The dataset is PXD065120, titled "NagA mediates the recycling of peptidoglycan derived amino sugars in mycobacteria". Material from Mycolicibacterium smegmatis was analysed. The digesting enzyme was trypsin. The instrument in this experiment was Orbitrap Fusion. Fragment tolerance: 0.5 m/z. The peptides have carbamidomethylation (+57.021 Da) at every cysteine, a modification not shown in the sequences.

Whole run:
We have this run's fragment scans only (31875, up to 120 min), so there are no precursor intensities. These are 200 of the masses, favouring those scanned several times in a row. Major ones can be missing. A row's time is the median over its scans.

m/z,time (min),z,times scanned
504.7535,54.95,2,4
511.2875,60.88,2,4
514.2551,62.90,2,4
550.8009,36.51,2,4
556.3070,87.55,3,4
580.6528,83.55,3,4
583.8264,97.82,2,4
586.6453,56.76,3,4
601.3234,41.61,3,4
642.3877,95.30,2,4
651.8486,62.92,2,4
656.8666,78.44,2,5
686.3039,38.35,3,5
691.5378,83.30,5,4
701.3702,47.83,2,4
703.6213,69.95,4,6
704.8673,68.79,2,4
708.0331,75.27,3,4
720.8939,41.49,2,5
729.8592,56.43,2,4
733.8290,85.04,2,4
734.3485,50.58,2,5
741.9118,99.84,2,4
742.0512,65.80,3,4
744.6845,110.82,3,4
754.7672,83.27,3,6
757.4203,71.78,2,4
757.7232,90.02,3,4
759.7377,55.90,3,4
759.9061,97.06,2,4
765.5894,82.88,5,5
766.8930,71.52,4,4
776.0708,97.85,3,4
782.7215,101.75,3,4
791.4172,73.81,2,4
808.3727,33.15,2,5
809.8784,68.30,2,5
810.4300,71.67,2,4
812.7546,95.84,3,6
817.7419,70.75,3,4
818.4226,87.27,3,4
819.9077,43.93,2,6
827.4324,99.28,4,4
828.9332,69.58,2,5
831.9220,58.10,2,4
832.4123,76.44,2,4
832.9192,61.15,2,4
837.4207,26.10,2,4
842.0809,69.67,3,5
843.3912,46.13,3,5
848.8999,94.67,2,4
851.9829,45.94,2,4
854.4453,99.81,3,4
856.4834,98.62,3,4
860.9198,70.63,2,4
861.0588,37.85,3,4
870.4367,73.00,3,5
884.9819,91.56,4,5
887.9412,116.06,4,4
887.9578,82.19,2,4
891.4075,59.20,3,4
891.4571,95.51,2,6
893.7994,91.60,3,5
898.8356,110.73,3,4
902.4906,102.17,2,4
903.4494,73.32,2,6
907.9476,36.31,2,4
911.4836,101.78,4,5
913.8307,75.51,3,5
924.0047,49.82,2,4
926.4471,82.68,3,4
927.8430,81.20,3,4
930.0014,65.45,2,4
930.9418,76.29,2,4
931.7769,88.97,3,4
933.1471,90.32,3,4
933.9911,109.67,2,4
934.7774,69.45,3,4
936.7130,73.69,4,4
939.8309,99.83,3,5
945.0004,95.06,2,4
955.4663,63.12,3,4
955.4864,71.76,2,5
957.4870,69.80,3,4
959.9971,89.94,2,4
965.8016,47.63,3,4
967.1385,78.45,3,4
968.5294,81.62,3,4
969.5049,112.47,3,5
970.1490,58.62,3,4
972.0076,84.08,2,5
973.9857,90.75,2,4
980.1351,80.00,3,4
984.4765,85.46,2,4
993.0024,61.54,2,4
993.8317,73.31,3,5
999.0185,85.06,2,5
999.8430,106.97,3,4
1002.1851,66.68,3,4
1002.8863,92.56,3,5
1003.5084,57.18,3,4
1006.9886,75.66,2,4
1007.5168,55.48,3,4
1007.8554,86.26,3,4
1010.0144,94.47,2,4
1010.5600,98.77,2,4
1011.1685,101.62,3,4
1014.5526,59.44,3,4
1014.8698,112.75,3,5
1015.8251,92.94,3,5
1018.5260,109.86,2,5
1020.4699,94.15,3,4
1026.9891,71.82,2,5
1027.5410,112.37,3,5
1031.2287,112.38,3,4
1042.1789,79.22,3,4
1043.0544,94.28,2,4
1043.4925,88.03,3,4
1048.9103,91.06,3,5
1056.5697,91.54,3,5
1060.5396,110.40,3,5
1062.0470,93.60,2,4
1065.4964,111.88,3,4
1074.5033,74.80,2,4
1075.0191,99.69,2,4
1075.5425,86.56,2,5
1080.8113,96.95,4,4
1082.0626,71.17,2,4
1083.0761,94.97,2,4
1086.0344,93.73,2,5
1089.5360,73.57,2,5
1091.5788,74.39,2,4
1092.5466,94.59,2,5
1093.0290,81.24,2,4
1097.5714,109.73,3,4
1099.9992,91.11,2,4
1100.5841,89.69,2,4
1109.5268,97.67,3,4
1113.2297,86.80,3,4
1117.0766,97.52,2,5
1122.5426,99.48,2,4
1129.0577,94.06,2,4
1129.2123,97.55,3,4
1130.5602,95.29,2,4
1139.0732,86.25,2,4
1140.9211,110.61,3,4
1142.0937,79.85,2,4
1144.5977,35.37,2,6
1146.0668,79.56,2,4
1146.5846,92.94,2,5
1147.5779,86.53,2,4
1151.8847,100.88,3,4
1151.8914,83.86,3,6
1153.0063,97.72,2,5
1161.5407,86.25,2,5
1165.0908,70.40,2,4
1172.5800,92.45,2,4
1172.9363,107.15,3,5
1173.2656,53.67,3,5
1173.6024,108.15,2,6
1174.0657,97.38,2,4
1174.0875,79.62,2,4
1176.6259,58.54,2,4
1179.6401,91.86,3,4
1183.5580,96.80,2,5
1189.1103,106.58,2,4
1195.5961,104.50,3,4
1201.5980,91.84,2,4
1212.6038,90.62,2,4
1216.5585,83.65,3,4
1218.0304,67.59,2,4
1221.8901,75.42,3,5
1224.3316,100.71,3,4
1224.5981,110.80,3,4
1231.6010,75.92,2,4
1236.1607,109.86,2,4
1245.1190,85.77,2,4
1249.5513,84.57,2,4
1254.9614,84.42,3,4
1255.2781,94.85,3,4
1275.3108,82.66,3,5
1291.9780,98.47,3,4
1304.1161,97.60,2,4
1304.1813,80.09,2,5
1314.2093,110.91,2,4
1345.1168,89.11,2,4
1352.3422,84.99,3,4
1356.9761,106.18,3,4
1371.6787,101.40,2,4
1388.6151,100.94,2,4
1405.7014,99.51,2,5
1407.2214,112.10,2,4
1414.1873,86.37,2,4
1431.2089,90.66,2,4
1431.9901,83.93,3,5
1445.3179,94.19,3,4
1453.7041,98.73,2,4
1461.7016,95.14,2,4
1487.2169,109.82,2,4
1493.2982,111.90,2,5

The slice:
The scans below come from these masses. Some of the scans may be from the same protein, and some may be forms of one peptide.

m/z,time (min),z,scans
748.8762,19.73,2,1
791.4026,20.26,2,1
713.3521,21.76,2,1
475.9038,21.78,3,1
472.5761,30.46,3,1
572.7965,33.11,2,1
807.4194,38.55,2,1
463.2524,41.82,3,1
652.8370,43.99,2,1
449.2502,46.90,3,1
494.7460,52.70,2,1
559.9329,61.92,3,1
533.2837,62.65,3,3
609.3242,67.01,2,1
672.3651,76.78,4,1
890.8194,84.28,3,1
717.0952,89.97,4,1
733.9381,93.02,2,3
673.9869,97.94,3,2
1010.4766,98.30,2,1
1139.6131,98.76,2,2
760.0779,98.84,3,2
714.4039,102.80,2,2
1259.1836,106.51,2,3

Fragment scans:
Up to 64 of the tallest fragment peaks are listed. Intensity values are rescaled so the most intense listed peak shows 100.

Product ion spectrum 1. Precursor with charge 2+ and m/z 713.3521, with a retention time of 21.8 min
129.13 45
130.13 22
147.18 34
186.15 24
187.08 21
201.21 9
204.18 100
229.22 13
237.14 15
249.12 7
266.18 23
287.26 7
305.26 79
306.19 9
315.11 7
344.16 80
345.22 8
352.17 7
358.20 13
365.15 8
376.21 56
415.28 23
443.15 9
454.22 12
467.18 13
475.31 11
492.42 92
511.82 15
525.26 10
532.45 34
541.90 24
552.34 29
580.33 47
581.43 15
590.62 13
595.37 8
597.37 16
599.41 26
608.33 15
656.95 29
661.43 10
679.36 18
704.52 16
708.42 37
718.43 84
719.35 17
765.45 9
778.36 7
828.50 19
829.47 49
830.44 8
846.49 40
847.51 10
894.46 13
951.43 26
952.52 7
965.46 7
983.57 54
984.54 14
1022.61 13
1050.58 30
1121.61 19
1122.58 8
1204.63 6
Fragment annotation: y1 +K at 147.18, y2 +G at 204.18, y3 +T at 305.26, y4 +A at 376.21, y5 +V at 475.31, y6 +G at 532.45, y7 +E at 661.43, y8 +G at 718.43, y9 +Q at 846.49, y10 +H at 983.57, y10^2 at 492.42, y11^2 +V at 541.90, y12^2 +D at 599.41, y13^2 +D at 656.95, b2 +ID at 229.22, b3 +D at 344.16, b4 +V at 443.15, b5 +H at 580.33, b6 +Q at 708.42, b7 +G at 765.45, b8 +E at 894.46, b9 +G at 951.43, b10 +V at 1050.58, b11 +A at 1121.61, y1-H2O at 129.13, y2-H2O at 186.15, y3-H2O at 287.26, y4-H2O at 358.20, y9-H2O at 828.50, y9-NH3 at 829.47, y10-H2O at 965.46, b12-H2O at 1204.63, a2 at 201.21, a4 at 415.28, a5 at 552.34, parent-H2O^2 at 704.52, b5 isotope at 581.43, y8 isotope at 719.35, y9-NH3 isotope at 830.44, y9 isotope at 847.51, b9 isotope at 952.52, y10 isotope at 984.54, b11 isotope at 1122.58
Putative peptide: IDDVHQGEGVATGK 0.99
Protein: Cysteine--tRNA ligase (cysS, A0R558)

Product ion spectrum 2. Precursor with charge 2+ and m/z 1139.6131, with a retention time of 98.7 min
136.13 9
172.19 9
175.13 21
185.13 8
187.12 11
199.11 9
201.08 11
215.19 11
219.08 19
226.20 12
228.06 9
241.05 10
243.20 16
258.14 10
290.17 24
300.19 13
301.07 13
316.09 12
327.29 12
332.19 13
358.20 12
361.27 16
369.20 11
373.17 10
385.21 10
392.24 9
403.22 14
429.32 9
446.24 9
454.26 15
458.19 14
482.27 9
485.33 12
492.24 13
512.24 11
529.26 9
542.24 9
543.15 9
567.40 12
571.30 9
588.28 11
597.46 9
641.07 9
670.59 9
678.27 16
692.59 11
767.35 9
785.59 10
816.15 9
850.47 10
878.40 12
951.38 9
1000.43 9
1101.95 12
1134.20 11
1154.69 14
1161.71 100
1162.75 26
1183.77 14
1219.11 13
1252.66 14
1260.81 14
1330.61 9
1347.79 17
Fragment annotation: y1 +R at 175.13, y4 +HAA at 454.26, y5 +I at 567.40, y7 +AE at 767.35, y11 at 1161.71, y12 +V at 1260.81, y13 +S at 1347.79, b2 +FA at 219.08, b3 +A at 290.17, b4 +A at 361.27, b6 +LN at 588.28, y3-NH3 at 300.19, b2-H2O at 201.08, b6-NH3 at 571.30, b10-H2O at 1000.43, a5 at 446.24, y11 isotope at 1162.75
Putative peptide: FAAALNDDLSVPIALAEIHAAR 0.99
Protein: Cysteine--tRNA ligase (cysS, A0R558)

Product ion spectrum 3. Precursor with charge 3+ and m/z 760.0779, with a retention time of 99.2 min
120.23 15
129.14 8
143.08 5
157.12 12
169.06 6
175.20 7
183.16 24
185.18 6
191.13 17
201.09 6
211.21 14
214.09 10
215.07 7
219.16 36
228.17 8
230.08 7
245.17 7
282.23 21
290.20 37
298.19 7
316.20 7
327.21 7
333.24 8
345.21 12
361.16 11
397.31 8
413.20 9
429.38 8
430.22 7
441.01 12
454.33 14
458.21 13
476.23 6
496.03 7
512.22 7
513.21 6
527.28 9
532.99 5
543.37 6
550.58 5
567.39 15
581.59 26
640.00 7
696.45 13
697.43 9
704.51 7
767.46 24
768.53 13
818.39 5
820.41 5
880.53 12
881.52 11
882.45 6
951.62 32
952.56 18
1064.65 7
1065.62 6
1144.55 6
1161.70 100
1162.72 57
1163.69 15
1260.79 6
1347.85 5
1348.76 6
The same neutral mass as scan 2, at another charge. Recurring here: scan 2's b4, y1, y4, y5, y7, y11, y12 and y13.
Fragment annotation: y1 +R at 175.20, y4 +HAA at 454.33, y5 +I at 567.39, y6 +E at 696.45, y7 +A at 767.46, y8 +L at 880.53, y8^2 at 441.01, y9 +A at 951.62, y9^2 at 476.23, y10 +I at 1064.65, y10^2 at 532.99, y11 +P at 1161.70, y11^2 at 581.59, y12 +V at 1260.79, y13 +S at 1347.85, b2 +FA at 219.16, b3 +A at 290.20, b4 +A at 361.16, b8 at 818.39, y1-H2O at 157.12, y2-H2O at 228.17, b2-H2O at 201.09, a2 at 191.13, a4 at 333.24, y7 isotope at 768.53, y9 isotope at 952.56, y11 isotope at 1162.72
Putative peptide: FAAALNDDLSVPIALAEIHAAR 0.99
Protein: Cysteine--tRNA ligase (cysS, A0R558)

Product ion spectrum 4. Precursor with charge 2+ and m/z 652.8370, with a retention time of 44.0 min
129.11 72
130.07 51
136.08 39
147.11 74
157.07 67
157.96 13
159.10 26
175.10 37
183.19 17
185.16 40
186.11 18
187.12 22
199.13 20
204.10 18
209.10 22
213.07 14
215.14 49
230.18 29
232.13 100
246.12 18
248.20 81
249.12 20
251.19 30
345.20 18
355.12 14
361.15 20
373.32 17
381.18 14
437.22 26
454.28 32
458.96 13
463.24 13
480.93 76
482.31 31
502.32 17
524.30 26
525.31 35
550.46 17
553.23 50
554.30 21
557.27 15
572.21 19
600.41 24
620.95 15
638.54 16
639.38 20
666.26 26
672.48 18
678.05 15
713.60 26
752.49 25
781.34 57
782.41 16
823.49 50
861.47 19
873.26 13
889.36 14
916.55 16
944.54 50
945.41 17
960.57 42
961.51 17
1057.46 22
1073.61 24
Fragment annotation: y1 +K at 147.11, y2 +T at 248.20, y3 +L at 361.15, y4 +Y at 524.30, y5 +D at 639.38, y6 +I at 752.49, y7 +A at 823.49, y8 +H at 960.57, y8^2 at 480.93, y9 +L at 1073.61, b2 +AC at 232.13, b3 +L at 345.20, b4 +H at 482.31, b5 +A at 553.23, b6 +I at 666.26, b7 +D at 781.34, b8 +Y at 944.54, b9 +L at 1057.46, y1-H2O at 129.11, y2-H2O at 230.18, a2 at 204.10, a4 at 454.28, immonium Y at 136.08, b5 isotope at 554.30, b7 isotope at 782.41, b8 isotope at 945.41, y8 isotope at 961.51
Putative peptide: ACLHAIDYLTK 0.99
Protein: Formamidase (MSMEI_4264, I7FH52)

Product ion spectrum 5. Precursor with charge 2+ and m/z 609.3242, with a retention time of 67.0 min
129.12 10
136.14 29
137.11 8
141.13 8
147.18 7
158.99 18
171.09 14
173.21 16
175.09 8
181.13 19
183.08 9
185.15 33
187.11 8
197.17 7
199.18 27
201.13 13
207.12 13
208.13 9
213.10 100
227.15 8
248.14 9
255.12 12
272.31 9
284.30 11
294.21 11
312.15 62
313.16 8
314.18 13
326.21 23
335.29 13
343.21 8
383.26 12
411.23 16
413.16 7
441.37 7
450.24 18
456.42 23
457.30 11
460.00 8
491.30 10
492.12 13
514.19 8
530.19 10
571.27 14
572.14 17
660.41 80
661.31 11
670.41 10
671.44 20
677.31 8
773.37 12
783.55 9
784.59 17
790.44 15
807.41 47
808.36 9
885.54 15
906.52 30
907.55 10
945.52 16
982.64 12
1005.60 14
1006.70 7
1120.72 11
Fragment annotation: y1 +K at 147.18, y2 +T at 248.14, y3 +S at 335.29, y4 +D at 450.24, y6 +PL at 660.41, y7 +F at 807.41, y8 +V at 906.52, y9 +V at 1005.60, y10 +D at 1120.72, b2 +PD at 213.10, b3 +V at 312.15, b4 +V at 411.23, y1-H2O at 129.12, y7-NH3 at 790.44, b3-H2O at 294.21, a2 at 185.15, a4 at 383.26, y6 isotope at 661.31, y7 isotope at 808.36, y8 isotope at 907.55, y9 isotope at 1006.70
Putative peptide: PDVVFPLDSTK 0.99
Protein: Formamidase (MSMEI_4264, I7FH52)

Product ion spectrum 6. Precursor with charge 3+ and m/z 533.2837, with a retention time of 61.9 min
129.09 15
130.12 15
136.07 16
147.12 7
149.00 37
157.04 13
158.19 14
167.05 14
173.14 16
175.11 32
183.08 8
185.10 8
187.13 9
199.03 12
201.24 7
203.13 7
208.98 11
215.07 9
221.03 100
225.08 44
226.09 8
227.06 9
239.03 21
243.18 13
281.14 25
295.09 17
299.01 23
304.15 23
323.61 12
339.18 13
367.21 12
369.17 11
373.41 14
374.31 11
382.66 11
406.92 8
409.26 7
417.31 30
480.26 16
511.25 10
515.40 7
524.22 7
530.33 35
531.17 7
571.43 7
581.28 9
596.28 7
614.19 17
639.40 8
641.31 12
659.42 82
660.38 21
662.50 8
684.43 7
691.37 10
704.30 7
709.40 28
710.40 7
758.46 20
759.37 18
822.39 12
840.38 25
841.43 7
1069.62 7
Fragment annotation: y1 +R at 175.11, y2 +E at 304.15, y3 +I at 417.31, y4 +L at 530.33, y5 +E at 659.42, y6 +V at 758.46, b2 +AT at 173.14, b4 +GH at 367.21, b5 +I at 480.26, b6 +T at 581.28, b7 +Q at 709.40, b8 +M at 840.38, y1-H2O at 157.04, b7-H2O at 691.37, b8-H2O at 822.39, a4 at 339.18, y4 isotope at 531.17, y5 isotope at 660.38, b7 isotope at 710.40, b8 isotope at 841.43
Putative peptide: ATGHITQMVELIER 0.99
Protein: Cysteine--tRNA ligase (cysS, A0R558)

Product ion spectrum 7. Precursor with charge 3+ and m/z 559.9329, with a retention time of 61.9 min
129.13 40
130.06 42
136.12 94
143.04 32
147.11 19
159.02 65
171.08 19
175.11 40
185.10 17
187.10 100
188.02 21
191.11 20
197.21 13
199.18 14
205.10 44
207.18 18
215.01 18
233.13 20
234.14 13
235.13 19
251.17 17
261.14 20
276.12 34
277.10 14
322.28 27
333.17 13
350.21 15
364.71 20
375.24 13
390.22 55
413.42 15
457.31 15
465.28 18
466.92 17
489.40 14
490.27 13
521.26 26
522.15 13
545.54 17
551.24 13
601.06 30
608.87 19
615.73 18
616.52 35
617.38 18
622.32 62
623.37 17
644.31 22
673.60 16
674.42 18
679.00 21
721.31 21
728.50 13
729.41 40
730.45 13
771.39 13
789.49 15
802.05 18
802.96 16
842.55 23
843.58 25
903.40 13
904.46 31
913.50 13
Fragment annotation: y1 +K at 147.11, y2 +E at 276.12, y3 +G at 333.17, y4 +G at 390.22, y5 +M at 521.26, y5^2 at 261.14, y6 +T at 622.32, y7 +V at 721.31, b2 +YW at 350.21, b6 at 771.39, b11^2 at 673.60, y1-H2O at 129.13, y1-NH3 at 130.06, immonium Y at 136.12, immonium W at 159.02, y6 isotope at 623.37
Putative peptide: YWLHNGWVTMGGEK 0.99
Protein: Cysteine--tRNA ligase (cysS, A0R558)

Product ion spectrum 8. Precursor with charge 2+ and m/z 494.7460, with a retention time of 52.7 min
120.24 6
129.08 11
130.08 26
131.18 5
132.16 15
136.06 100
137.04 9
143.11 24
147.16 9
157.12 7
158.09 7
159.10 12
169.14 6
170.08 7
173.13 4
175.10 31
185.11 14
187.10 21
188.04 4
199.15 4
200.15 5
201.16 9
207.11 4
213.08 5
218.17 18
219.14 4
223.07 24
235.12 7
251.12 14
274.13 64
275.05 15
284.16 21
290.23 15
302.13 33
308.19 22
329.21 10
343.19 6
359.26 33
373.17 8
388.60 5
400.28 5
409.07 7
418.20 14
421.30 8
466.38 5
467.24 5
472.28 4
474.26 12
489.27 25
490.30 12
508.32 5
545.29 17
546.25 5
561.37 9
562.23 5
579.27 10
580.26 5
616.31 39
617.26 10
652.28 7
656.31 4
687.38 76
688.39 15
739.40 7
Fragment annotation: y1 +R at 175.10, y3 +AI at 359.26, y4 +D at 474.26, y5 +A at 545.29, y6 +A at 616.31, y7 +A at 687.38, b2 +DW at 302.13, b3 +A at 373.17, y1-H2O at 157.12, b2-H2O at 284.16, a2 at 274.13, immonium W at 159.10, y5 isotope at 546.25, y6 isotope at 617.26, y7 isotope at 688.39
Putative peptide: DWAAADAIR 0.99
Protein: Cysteine--tRNA ligase (cysS, A0R558)

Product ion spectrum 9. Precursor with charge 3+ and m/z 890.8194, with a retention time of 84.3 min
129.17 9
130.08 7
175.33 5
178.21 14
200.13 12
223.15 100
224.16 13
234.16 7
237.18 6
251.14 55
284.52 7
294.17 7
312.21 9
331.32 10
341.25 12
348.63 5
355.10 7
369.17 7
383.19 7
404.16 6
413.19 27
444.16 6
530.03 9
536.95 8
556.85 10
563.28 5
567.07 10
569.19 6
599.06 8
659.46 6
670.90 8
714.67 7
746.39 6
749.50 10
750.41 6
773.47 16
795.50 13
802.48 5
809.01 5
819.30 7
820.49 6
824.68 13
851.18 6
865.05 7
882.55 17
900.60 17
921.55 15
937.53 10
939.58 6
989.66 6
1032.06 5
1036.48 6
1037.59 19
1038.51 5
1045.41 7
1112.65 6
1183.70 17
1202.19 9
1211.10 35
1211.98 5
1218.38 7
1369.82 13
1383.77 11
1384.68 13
Fragment annotation: y3 +LAK at 331.32, y4 +L at 444.16, y7 +SAG at 659.46, y15 at 1383.77, y25^2 at 1211.10, b2 +HI at 251.14, b13 at 1384.68, y1-H2O at 129.17, y2-H2O at 200.13, b25-H2O^2 at 1218.38, a2 at 223.15
Putative peptide: HIPGVEFTGIVHPGLMGTAPSAGLLAK 0.90
Protein: Formamidase (MSMEI_4264, I7FH52)

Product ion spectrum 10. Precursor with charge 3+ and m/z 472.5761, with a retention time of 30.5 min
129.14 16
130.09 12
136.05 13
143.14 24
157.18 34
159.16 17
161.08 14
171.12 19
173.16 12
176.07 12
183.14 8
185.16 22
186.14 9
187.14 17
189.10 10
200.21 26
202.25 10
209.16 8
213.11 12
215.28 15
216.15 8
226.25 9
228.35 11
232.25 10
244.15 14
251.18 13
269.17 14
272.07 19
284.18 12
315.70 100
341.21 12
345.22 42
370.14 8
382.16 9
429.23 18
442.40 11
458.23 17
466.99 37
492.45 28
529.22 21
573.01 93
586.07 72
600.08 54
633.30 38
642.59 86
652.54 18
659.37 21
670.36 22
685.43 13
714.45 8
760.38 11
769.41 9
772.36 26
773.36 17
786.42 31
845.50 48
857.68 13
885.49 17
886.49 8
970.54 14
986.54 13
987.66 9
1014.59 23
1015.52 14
Fragment annotation: y5^2 at 315.70, y10^2 at 573.01, b2 +RD at 272.07, b3 +W at 458.23, b4 +A at 529.22, b5 +A at 600.08, b7 +AD at 786.42, b9 +AI at 970.54, y1-H2O at 157.18, a1 at 129.14, a2 at 244.15, b8^2 or y3-NH3 at 429.23, immonium W at 159.16
Putative peptide: RDWAAADAIRDR 0.99
Protein: Cysteine--tRNA ligase (cysS, A0R558)

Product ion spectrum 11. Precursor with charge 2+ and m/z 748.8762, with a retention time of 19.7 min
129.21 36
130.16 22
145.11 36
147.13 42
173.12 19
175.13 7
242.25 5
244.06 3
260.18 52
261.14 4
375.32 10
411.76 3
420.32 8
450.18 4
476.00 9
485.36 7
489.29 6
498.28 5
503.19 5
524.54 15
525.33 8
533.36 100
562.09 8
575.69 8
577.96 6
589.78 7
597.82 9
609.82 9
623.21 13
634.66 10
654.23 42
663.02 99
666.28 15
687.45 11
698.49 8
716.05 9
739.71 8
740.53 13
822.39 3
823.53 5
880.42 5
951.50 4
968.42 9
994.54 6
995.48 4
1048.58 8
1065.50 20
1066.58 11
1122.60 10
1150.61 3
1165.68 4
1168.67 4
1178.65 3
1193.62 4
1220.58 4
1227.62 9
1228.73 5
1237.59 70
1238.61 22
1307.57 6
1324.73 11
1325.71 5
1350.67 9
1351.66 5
Fragment annotation: y1 +K at 147.13, y2 +I at 260.18, y3 +D at 375.32, y4 +Q at 503.19, y11 at 1227.62, y12 +P at 1324.73, y12^2 at 663.02, y13^2 +A at 698.49, b2 +TA at 173.12, b8 at 823.53, b9 +G at 880.42, b10 +N at 994.54, b11 +Q at 1122.60, b12 +D at 1237.59, b13 +I at 1350.67, y1-H2O at 129.21, y4-H2O at 485.36, y12-NH3 at 1307.57, b12-NH3 at 1220.58, a2 at 145.11, parent-H2O^2 at 739.71, b10 isotope at 995.48, y11 isotope at 1228.73, b12 isotope at 1238.61, y12 isotope at 1325.71, b13 isotope at 1351.66
Putative peptide: TAPPRENGGNQDIK 0.99
Protein: Formamidase (MSMEI_4264, I7FH52)

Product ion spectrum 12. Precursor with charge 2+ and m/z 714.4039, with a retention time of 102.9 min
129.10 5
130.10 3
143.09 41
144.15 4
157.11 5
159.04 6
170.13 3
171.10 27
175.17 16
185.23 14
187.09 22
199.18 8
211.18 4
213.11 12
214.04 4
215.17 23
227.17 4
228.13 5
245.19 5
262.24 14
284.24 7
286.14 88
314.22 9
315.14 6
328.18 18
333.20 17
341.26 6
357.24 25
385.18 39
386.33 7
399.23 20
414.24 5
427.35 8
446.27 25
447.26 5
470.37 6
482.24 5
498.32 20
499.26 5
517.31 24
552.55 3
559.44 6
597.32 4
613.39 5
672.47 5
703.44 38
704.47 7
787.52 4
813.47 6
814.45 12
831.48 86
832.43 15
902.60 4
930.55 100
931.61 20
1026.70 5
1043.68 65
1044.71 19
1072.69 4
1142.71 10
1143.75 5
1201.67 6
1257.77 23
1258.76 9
Fragment annotation: y1 +R at 175.17, y2 +S at 262.24, y3 +A at 333.20, y4 +L at 446.27, y5 +A at 517.31, y6 +W at 703.44, y7 +Q at 831.48, y8 +V at 930.55, y9 +L at 1043.68, y10 +V at 1142.71, y11 +D at 1257.77, b2 +AV at 171.10, b3 +D at 286.14, b4 +V at 385.18, b5 +L at 498.32, b6 +V at 597.32, y1-H2O at 157.11, y2-NH3 at 245.19, y7-H2O at 813.47, y7-NH3 at 814.45, y9-NH3 at 1026.70, a2 at 143.09, a4 at 357.24, a5 at 470.37, immonium W at 159.04, b4 isotope at 386.33, y4 isotope at 447.26, y6 isotope at 704.47, y7 isotope at 832.43, y8 isotope at 931.61, y9 isotope at 1044.71, y10 isotope at 1143.75, y11 isotope at 1258.76
Putative peptide: AVDVLVQWALASR 0.99
Protein: Cysteine--tRNA ligase (cysS, A0R558)

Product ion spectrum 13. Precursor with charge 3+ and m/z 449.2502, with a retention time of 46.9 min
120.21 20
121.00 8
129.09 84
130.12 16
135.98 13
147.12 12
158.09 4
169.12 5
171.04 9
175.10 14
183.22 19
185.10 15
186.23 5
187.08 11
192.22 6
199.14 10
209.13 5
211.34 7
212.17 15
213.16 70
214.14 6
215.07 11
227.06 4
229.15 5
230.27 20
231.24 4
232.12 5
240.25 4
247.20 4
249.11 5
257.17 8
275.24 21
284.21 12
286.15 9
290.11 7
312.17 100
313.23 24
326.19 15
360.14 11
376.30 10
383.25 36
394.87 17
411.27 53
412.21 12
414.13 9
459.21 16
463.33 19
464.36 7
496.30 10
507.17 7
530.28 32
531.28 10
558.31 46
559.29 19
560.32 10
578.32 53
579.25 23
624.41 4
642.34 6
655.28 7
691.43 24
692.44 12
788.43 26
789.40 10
Compared with scan 5, this peptide measures about 128.09 Da heavier. The peaks in common include that scan's b2, b3, b4 and y1. Shifted by that mass: scan 5's y2 to 376.30 (y3 here), y3 to 463.33 (y4 here), y4 to 578.32 (y5 here), y6 to 788.43 (y7 here).
Fragment annotation: y1 +K at 147.12, y2 +K at 275.24, y3 +T at 376.30, y4 +S at 463.33, y5 +D at 578.32, y6 +L at 691.43, y7 +P at 788.43, y7^2 at 394.87, b2 +PD at 213.16, b3 +V at 312.17, b4 +V at 411.27, b5 +F at 558.31, b6 +P at 655.28, y1-H2O at 129.09, a2 at 185.10, a3 at 284.21, a4 at 383.25, a5 at 530.28, immonium F at 120.21, b4 isotope at 412.21, y4 isotope at 464.36, b5 isotope at 559.29, y5 isotope at 579.25, y6 isotope at 692.44, y7 isotope at 789.40
Putative peptide: PDVVFPLDSTKK 0.99
Protein: Formamidase (MSMEI_4264, I7FH52)

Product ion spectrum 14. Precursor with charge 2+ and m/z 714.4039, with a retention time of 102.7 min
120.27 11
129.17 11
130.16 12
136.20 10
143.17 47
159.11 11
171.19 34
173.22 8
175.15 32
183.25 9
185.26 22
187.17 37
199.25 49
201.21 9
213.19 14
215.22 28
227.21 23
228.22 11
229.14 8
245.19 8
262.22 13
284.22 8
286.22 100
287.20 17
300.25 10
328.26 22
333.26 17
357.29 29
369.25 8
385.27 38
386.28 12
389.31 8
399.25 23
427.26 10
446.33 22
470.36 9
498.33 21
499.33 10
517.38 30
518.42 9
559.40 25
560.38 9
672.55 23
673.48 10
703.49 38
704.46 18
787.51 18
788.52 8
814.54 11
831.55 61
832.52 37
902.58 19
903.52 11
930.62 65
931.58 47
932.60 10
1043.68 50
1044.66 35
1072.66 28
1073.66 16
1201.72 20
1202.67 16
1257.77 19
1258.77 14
Same precursor as scan 12 and at about the same time. Shared peaks include scan 12's y3, y4, y5, y6, y7, y8, y9 and y11.
Fragment annotation: y1 +R at 175.15, y2 +S at 262.22, y3 +A at 333.26, y4 +L at 446.33, y5 +A at 517.38, y6 +W at 703.49, y7 +Q at 831.55, y8 +V at 930.62, y9 +L at 1043.68, y11 +DV at 1257.77, b2 +AV at 171.19, b3 +D at 286.22, b4 +V at 385.27, b5 +L at 498.33, y2-NH3 at 245.19, y7-NH3 at 814.54, a2 at 143.17, a4 at 357.29, a5 at 470.36, immonium W at 159.11, b4 isotope at 386.28, y5 isotope at 518.42, y6 isotope at 704.46, y7 isotope at 832.52, y8 isotope at 931.58, y9 isotope at 1044.66, y11 isotope at 1258.77
Putative peptide: AVDVLVQWALASR 0.99
Protein: Cysteine--tRNA ligase (cysS, A0R558)

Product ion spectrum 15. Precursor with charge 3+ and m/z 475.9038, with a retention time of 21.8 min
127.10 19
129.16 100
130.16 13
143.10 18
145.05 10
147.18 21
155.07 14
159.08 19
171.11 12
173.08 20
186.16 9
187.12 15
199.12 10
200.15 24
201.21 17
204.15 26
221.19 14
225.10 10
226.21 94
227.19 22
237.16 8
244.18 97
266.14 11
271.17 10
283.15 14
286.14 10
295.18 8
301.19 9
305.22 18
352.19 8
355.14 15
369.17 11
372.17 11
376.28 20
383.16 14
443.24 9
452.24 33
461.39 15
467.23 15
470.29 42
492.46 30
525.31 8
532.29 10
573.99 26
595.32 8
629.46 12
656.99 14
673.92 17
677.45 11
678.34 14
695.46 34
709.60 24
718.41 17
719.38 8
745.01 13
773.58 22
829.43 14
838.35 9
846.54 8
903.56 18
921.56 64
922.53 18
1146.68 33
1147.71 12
The same neutral mass as scan 1, at another charge and at about the same time. The peaks in common include scan 1's y2, y3, y4, y6, y8, y9, y10^2 and y13^2.
Fragment annotation: y1 +K at 147.18, y2 +G at 204.15, y3 +T at 305.22, y4 +A at 376.28, y6 +GV at 532.29, y8 +GE at 718.41, y9 +Q at 846.54, y10^2 +H at 492.46, y13^2 +DDV at 656.99, b4 at 443.24, b7^2 +HQG at 383.16, y1-H2O at 129.16, y2-H2O at 186.16, y2-NH3 at 187.12, y9-NH3 at 829.43, b9-H2O^2 at 467.23, parent-H2O^3 at 470.29, y8 isotope at 719.38
Putative peptide: IDDVHQGEGVATGK 0.99
Protein: Cysteine--tRNA ligase (cysS, A0R558)

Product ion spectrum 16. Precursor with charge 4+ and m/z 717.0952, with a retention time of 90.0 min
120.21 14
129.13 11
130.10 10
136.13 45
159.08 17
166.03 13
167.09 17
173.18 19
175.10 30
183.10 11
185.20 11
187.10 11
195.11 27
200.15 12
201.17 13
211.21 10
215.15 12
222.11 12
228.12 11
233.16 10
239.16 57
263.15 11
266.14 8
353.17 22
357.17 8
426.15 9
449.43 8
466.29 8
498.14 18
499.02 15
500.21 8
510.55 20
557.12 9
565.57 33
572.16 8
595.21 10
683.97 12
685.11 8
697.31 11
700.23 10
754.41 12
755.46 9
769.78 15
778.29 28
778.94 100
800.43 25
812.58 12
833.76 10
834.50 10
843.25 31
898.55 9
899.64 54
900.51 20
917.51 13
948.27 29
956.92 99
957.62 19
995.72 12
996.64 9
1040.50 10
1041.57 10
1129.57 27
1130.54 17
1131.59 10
Fragment annotation: y1 +R at 175.10, y3^2 +GH at 185.20, y6 +QLS at 697.31, y7 +G at 754.41, y8 +Y at 917.51, y10 +PD at 1129.57, y10^2 at 565.57, b2 +GH at 195.11, b3 +A at 266.14, b4^2 +Y at 215.15, b9 at 800.43, b10 +V at 899.64, b16^2 at 812.58, a2 at 167.09, immonium F at 120.21, immonium Y at 136.13, b10 isotope at 900.51, y10 isotope at 1130.54
Putative peptide: GHAYAAGGDVYFDVLSLPDYGQLSGHR 0.99
Protein: Cysteine--tRNA ligase (cysS, A0R558)

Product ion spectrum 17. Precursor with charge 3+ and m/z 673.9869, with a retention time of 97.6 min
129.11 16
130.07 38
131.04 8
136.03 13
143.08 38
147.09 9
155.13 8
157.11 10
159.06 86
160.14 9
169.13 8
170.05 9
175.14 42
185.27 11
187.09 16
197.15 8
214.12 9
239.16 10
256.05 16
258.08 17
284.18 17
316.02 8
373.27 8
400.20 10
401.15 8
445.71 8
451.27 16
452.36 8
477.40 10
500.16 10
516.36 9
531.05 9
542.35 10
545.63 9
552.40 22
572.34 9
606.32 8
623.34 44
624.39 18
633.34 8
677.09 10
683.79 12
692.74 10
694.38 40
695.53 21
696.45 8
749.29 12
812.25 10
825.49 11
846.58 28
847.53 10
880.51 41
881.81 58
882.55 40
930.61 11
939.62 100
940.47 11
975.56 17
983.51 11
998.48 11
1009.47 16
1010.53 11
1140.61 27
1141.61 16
Fragment annotation: y1 +R at 175.14, y3 +FE at 451.27, y4 +T at 552.40, y5 +A at 623.34, y6 +A at 694.38, y7 +W at 880.51, y8 +E at 1009.47, y13^2 at 846.58, y14^2 +A at 881.81, y15^2 +D at 939.62, b2 +AA at 143.08, b3 +D at 258.08, b6 +AGR at 542.35, b8 +PW at 825.49, b10 +WE at 1140.61, y1-H2O at 157.11, y5-NH3 at 606.32, y15-H2O^2 at 930.61, immonium W at 159.06, y5 isotope at 624.39, y6 isotope at 695.53, y8 isotope at 1010.53, b10 isotope at 1141.61
Putative peptide: AADAGRPWWEWAATFER 0.99
Protein: Cysteine--tRNA ligase (cysS, A0R558)

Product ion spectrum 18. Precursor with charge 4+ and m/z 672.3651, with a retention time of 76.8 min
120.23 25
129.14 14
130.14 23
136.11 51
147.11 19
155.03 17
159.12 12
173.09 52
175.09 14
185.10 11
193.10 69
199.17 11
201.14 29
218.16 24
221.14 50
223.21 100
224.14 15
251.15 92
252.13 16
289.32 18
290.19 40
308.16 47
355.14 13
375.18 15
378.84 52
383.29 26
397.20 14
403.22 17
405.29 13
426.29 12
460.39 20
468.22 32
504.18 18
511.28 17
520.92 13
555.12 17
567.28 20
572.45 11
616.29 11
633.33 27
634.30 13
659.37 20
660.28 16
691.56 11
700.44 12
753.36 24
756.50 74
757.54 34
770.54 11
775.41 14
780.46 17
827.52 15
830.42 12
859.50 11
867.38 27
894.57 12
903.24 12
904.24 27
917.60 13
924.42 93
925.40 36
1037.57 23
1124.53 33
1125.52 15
Fragment annotation: y1 +K at 147.11, y2 +A at 218.16, y6 at 572.45, y7 +S at 659.37, y8 +P at 756.50, y8^2 at 378.84, y9 +A at 827.52, y15^2 at 700.44, b2 +HI at 251.15, b4 +PG at 405.29, b5 +V at 504.18, b6 +E at 633.33, b7 +F at 780.46, y1-H2O at 129.14, y1-NH3 at 130.14, y2-NH3 at 201.14, y4-H2O at 426.29, a2 at 223.21, immonium F at 120.23, b6 isotope at 634.30, y8 isotope at 757.54
Putative peptide: HIPGVEFTGIVHPGLM[Oxidation]GTAPSAGLLAK 0.98
Protein: Formamidase (MSMEI_4264, I7FH52)

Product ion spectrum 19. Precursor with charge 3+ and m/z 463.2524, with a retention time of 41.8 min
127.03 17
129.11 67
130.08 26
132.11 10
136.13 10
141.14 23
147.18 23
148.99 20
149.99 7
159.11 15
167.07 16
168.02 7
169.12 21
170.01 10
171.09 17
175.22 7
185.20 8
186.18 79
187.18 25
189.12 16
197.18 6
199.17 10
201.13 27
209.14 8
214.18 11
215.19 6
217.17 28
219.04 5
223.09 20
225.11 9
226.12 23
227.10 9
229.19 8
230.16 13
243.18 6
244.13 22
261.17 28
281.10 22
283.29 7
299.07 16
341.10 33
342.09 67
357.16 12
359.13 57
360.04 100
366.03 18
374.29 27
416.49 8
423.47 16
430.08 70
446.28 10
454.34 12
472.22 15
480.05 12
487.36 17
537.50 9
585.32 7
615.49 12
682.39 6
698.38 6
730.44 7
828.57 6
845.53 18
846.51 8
Fragment annotation: y1 +K at 147.18, y2 +N at 261.17, y3 +L at 374.29, y4 +I at 487.36, y5 +K at 615.49, y6 +D at 730.44, y6^2 at 366.03, y7 +D at 845.53, y7^2 at 423.47, y8^2 +I at 480.05, y9^2 +D at 537.50, b2 +NV at 214.18, y1-H2O at 129.11, y2-H2O at 243.18, y7-NH3 at 828.57, b2-NH3 at 197.18, a2 at 186.18, y7 isotope at 846.51
Putative peptide: NVTDIDDKILNK 0.99
Protein: Cysteine--tRNA ligase (cysS, A0R558)

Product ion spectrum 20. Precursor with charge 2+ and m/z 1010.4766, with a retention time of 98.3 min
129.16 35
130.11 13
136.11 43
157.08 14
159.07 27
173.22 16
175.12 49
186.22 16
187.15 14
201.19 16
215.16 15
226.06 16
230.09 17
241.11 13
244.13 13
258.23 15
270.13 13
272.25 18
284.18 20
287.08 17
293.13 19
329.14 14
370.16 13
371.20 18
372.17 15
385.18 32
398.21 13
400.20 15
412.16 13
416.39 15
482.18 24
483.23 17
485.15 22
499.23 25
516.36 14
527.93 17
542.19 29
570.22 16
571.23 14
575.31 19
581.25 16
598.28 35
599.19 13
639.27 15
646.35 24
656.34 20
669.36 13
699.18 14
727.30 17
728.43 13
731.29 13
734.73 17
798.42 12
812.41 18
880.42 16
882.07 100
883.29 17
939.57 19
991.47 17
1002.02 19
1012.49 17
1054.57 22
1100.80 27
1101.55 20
The same neutral mass as scan 17, in a different charge state. The peaks in common include scan 17's b3, b6, y1, y7, y14^2 and y15^2.
Fragment annotation: y1 +R at 175.12, y7 at 880.42, y9^2 +WE at 598.28, y14^2 at 882.07, y15^2 +D at 939.57, b3 +AAD at 258.23, b4 +A at 329.14, b6 +GR at 542.19, b7 +P at 639.27, y1-H2O at 157.08, y2-NH3 at 287.08, y8-H2O at 991.47, a3 at 230.09, immonium W at 159.07
Putative peptide: AADAGRPWWEWAATFER 0.98
Protein: Cysteine--tRNA ligase (cysS, A0R558)

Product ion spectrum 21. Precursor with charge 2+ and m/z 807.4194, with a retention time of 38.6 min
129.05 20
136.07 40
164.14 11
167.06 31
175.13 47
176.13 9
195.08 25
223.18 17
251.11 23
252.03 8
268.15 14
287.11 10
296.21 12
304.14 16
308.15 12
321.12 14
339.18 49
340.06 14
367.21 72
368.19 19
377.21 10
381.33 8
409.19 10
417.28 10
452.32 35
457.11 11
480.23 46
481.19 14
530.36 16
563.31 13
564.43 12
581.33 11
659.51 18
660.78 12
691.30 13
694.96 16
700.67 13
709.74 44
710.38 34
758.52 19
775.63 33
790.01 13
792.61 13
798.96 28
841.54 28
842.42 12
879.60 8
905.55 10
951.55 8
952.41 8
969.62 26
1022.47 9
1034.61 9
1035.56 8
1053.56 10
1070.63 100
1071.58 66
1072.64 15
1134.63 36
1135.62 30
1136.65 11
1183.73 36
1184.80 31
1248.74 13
Compared with scan 6, this peptide measures about 15.99 Da heavier. Recurring here: scan 6's b5, b6, y1, y2, y3, y4, y5 and y6.
Fragment annotation: y1 +R at 175.13, y2 +E at 304.14, y3 +I at 417.28, y4 +L at 530.36, y5 +E at 659.51, y6 +V at 758.52, y7 +M[Oxidation] at 905.55, y9 +TQ at 1134.63, b4 at 367.21, b5 +I at 480.23, b6 +T at 581.33, b6-H2O at 563.31, b7-H2O at 691.30, a4 at 339.18, a5 at 452.32, b4 isotope at 368.19, b5 isotope at 481.19, y9 isotope at 1135.62
Putative peptide: ATGHITQM[Oxidation]VELIER 0.99
Protein: Cysteine--tRNA ligase (cysS, A0R558)

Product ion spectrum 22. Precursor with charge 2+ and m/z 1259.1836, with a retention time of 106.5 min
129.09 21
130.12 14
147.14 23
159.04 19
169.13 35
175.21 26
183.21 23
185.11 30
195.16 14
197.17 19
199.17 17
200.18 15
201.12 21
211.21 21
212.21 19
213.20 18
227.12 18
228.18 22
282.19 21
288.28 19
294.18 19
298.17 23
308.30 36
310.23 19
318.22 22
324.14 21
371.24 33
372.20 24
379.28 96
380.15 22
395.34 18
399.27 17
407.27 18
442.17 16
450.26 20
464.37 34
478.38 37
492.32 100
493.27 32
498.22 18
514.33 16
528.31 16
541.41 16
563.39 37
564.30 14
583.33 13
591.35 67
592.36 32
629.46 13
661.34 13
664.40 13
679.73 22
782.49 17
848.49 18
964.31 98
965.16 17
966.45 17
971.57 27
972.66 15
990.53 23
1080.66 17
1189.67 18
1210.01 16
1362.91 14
Fragment annotation: y1 +K at 147.14, y3 +FT at 395.34, y10 at 966.45, y19^2 at 964.31, y24^2 at 1210.01, b2 +VP at 197.17, b3 +P at 294.18, b4 +L at 407.27, b5 +A at 478.38, b6 +L at 591.35, y1-H2O at 129.09, a2 at 169.13, a4 at 379.28, a5 at 450.26, a6 or y5-H2O at 563.39, b6 isotope at 592.36
Putative peptide: VPPLALPPEPQDAILGGLTGDAFTK 0.90
Protein: Formamidase (MSMEI_4264, I7FH52)

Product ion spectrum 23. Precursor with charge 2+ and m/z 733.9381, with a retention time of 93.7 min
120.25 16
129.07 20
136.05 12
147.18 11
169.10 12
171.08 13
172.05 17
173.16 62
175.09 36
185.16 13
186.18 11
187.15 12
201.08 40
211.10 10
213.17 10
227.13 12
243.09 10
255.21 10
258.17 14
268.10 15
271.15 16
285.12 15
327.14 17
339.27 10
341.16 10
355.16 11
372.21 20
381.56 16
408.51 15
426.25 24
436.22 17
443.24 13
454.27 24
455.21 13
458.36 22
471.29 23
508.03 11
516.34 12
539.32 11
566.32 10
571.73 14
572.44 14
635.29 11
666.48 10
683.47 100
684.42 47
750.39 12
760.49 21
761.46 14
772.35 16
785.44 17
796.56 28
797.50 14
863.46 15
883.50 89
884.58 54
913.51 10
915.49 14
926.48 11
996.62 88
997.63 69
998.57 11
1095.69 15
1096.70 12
Fragment annotation: y1 +R at 175.09, y6 at 683.47, y7 +I at 796.56, y8 +S at 883.50, y9 +L at 996.62, y10 +V at 1095.69, b2 +SL at 201.08, b3 +G at 258.17, b4 +N at 372.21, b5 +V at 471.29, b4-NH3 at 355.16, b5-NH3 at 454.27, b6-H2O at 566.32, b9-H2O at 863.46, a2 at 173.16, a5 at 443.24, y6 isotope at 684.42, y7 isotope at 797.50, y8 isotope at 884.58, y9 isotope at 997.63, y10 isotope at 1096.70
Putative peptide: SLGNVLSIPAVLQR 0.99
Protein: Cysteine--tRNA ligase (cysS, A0R558)

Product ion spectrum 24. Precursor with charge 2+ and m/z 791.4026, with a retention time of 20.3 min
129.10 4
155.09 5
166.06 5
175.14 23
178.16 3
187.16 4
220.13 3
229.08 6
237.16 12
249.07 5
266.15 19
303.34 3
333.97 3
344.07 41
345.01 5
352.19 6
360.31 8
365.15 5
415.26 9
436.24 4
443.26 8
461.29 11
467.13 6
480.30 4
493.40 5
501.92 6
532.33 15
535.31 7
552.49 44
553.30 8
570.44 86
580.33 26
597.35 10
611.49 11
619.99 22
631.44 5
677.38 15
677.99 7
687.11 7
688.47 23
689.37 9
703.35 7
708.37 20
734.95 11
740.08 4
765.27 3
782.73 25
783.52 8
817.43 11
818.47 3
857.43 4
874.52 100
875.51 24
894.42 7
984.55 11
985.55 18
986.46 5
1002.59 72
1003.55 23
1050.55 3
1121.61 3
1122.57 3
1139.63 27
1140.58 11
Against scan 1, the neutral mass is about 156.10 Da heavier. The peaks in common include scan 1's b2, b3, b4, b5, b6, b7, b8 and b10. Shifted by that mass: that scan's y1 to 303.34 (y2 here), y2 to 360.31 (y3 here), y3 to 461.29 (y4 here), y4 to 532.33 (y5 here), y5 to 631.44 (y6 here).
Fragment annotation: y1 +R at 175.14, y2 +K at 303.34, y3 +G at 360.31, y4 +T at 461.29, y5 +A at 532.33, y6 +V at 631.44, y7 +G at 688.47, y8 +E at 817.43, y9 +G at 874.52, y10 +Q at 1002.59, y10^2 at 501.92, y11 +H at 1139.63, y11^2 at 570.44, y12^2 +V at 619.99, y13^2 +D at 677.38, y14^2 +D at 734.95, b2 +ID at 229.08, b3 +D at 344.07, b4 +V at 443.26, b5 +H at 580.33, b6 +Q at 708.37, b7 +G at 765.27, b8 +E at 894.42, b10 +GV at 1050.55, y9-NH3 at 857.43, y10-H2O at 984.55, y10-NH3 at 985.55, y11-NH3 at 1122.57, a4 at 415.26, parent-H2O^2 at 782.73, y7 isotope at 689.37, y8 isotope at 818.47, y9 isotope at 875.51, y10-NH3 isotope at 986.46, y10 isotope at 1003.55, y11 isotope at 1140.58
Putative peptide: IDDVHQGEGVATGKR 0.99
Protein: Cysteine--tRNA ligase (cysS, A0R558)

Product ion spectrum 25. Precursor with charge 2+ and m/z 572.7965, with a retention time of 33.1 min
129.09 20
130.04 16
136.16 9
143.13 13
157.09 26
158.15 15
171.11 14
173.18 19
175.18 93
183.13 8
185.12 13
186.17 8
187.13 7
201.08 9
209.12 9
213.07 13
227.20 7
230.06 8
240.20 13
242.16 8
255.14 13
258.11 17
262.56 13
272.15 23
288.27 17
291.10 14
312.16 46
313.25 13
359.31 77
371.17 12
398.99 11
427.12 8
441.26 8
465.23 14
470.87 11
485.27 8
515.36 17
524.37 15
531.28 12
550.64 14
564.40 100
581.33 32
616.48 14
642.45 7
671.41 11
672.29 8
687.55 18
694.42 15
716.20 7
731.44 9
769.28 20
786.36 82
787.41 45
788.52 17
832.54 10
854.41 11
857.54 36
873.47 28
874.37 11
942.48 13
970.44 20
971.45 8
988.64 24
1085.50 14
Relative to scan 8, this peptide measures about 156.10 Da heavier. Shared peaks include scan 8's y1, y3, y6 and y7.
Fragment annotation: y1 +R at 175.18, y2 +I at 288.27, y3 +A at 359.31, y6 +AAD at 616.48, y7 +A at 687.55, y8 +W at 873.47, y9 +D at 988.64, b2 +RD at 272.15, b6 at 671.41, b7 +D at 786.36, b8 +A at 857.54, b9 +I at 970.44, y1-H2O at 157.09, b2-NH3 at 255.14, b3-NH3 at 441.26, a1 at 129.09, b7 isotope at 787.41, y8 isotope at 874.37
Putative peptide: RDWAAADAIR 0.99
Protein: Cysteine--tRNA ligase (cysS, A0R558)

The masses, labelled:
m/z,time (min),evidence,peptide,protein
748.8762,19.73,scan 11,TAPPRENGGNQDIK,Formamidase (I7FH52)
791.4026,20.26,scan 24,IDDVHQGEGVATGKR,cysS
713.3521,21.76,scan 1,IDDVHQGEGVATGK,cysS
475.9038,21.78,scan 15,IDDVHQGEGVATGK,cysS
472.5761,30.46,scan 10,RDWAAADAIRDR,cysS
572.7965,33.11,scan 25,RDWAAADAIR,cysS
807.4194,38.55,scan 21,ATGHITQM[Oxidation]VELIER,cysS
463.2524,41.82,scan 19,NVTDIDDKILNK,cysS
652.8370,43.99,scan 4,ACLHAIDYLTK,Formamidase (I7FH52)
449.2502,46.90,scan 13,PDVVFPLDSTKK,Formamidase (I7FH52)
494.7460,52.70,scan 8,DWAAADAIR,cysS
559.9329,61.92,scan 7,YWLHNGWVTMGGEK,cysS
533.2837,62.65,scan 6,ATGHITQMVELIER,cysS
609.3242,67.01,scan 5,PDVVFPLDSTK,Formamidase (I7FH52)
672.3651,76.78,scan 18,HIPGVEFTGIVHPGLM[Oxidation]GTAPSAGLLAK,Formamidase (I7FH52)
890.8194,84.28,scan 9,HIPGVEFTGIVHPGLMGTAPSAGLLAK,Formamidase (I7FH52)
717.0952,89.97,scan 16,GHAYAAGGDVYFDVLSLPDYGQLSGHR,cysS
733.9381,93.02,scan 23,SLGNVLSIPAVLQR,cysS
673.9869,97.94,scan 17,AADAGRPWWEWAATFER,cysS
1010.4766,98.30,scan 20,AADAGRPWWEWAATFER,cysS
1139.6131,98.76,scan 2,FAAALNDDLSVPIALAEIHAAR,cysS
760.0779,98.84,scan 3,FAAALNDDLSVPIALAEIHAAR,cysS
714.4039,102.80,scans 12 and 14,AVDVLVQWALASR,cysS
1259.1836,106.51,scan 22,VPPLALPPEPQDAILGGLTGDAFTK,Formamidase (I7FH52)

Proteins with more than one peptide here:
- Scans 1, 2, 3, 6, 7, 8, 10, 12, 14, 15, 16, 17, 19, 20, 21, 23, 24 and 25: 13 peptides of Cysteine--tRNA ligase (cysS, A0R558). These scans cover residues 80-108, 128-141, 146-187, 263-276, 280-293, 352-373, 423-435 and 442-453 of its 477 residues.
- Scans 4, 5, 9, 11, 13, 18 and 22: 6 peptides of Formamidase (MSMEI_4264, I7FH52). These scans cover residues 2-13, 149-175, 191-215, 223-236 and 341-351 of its 418 residues.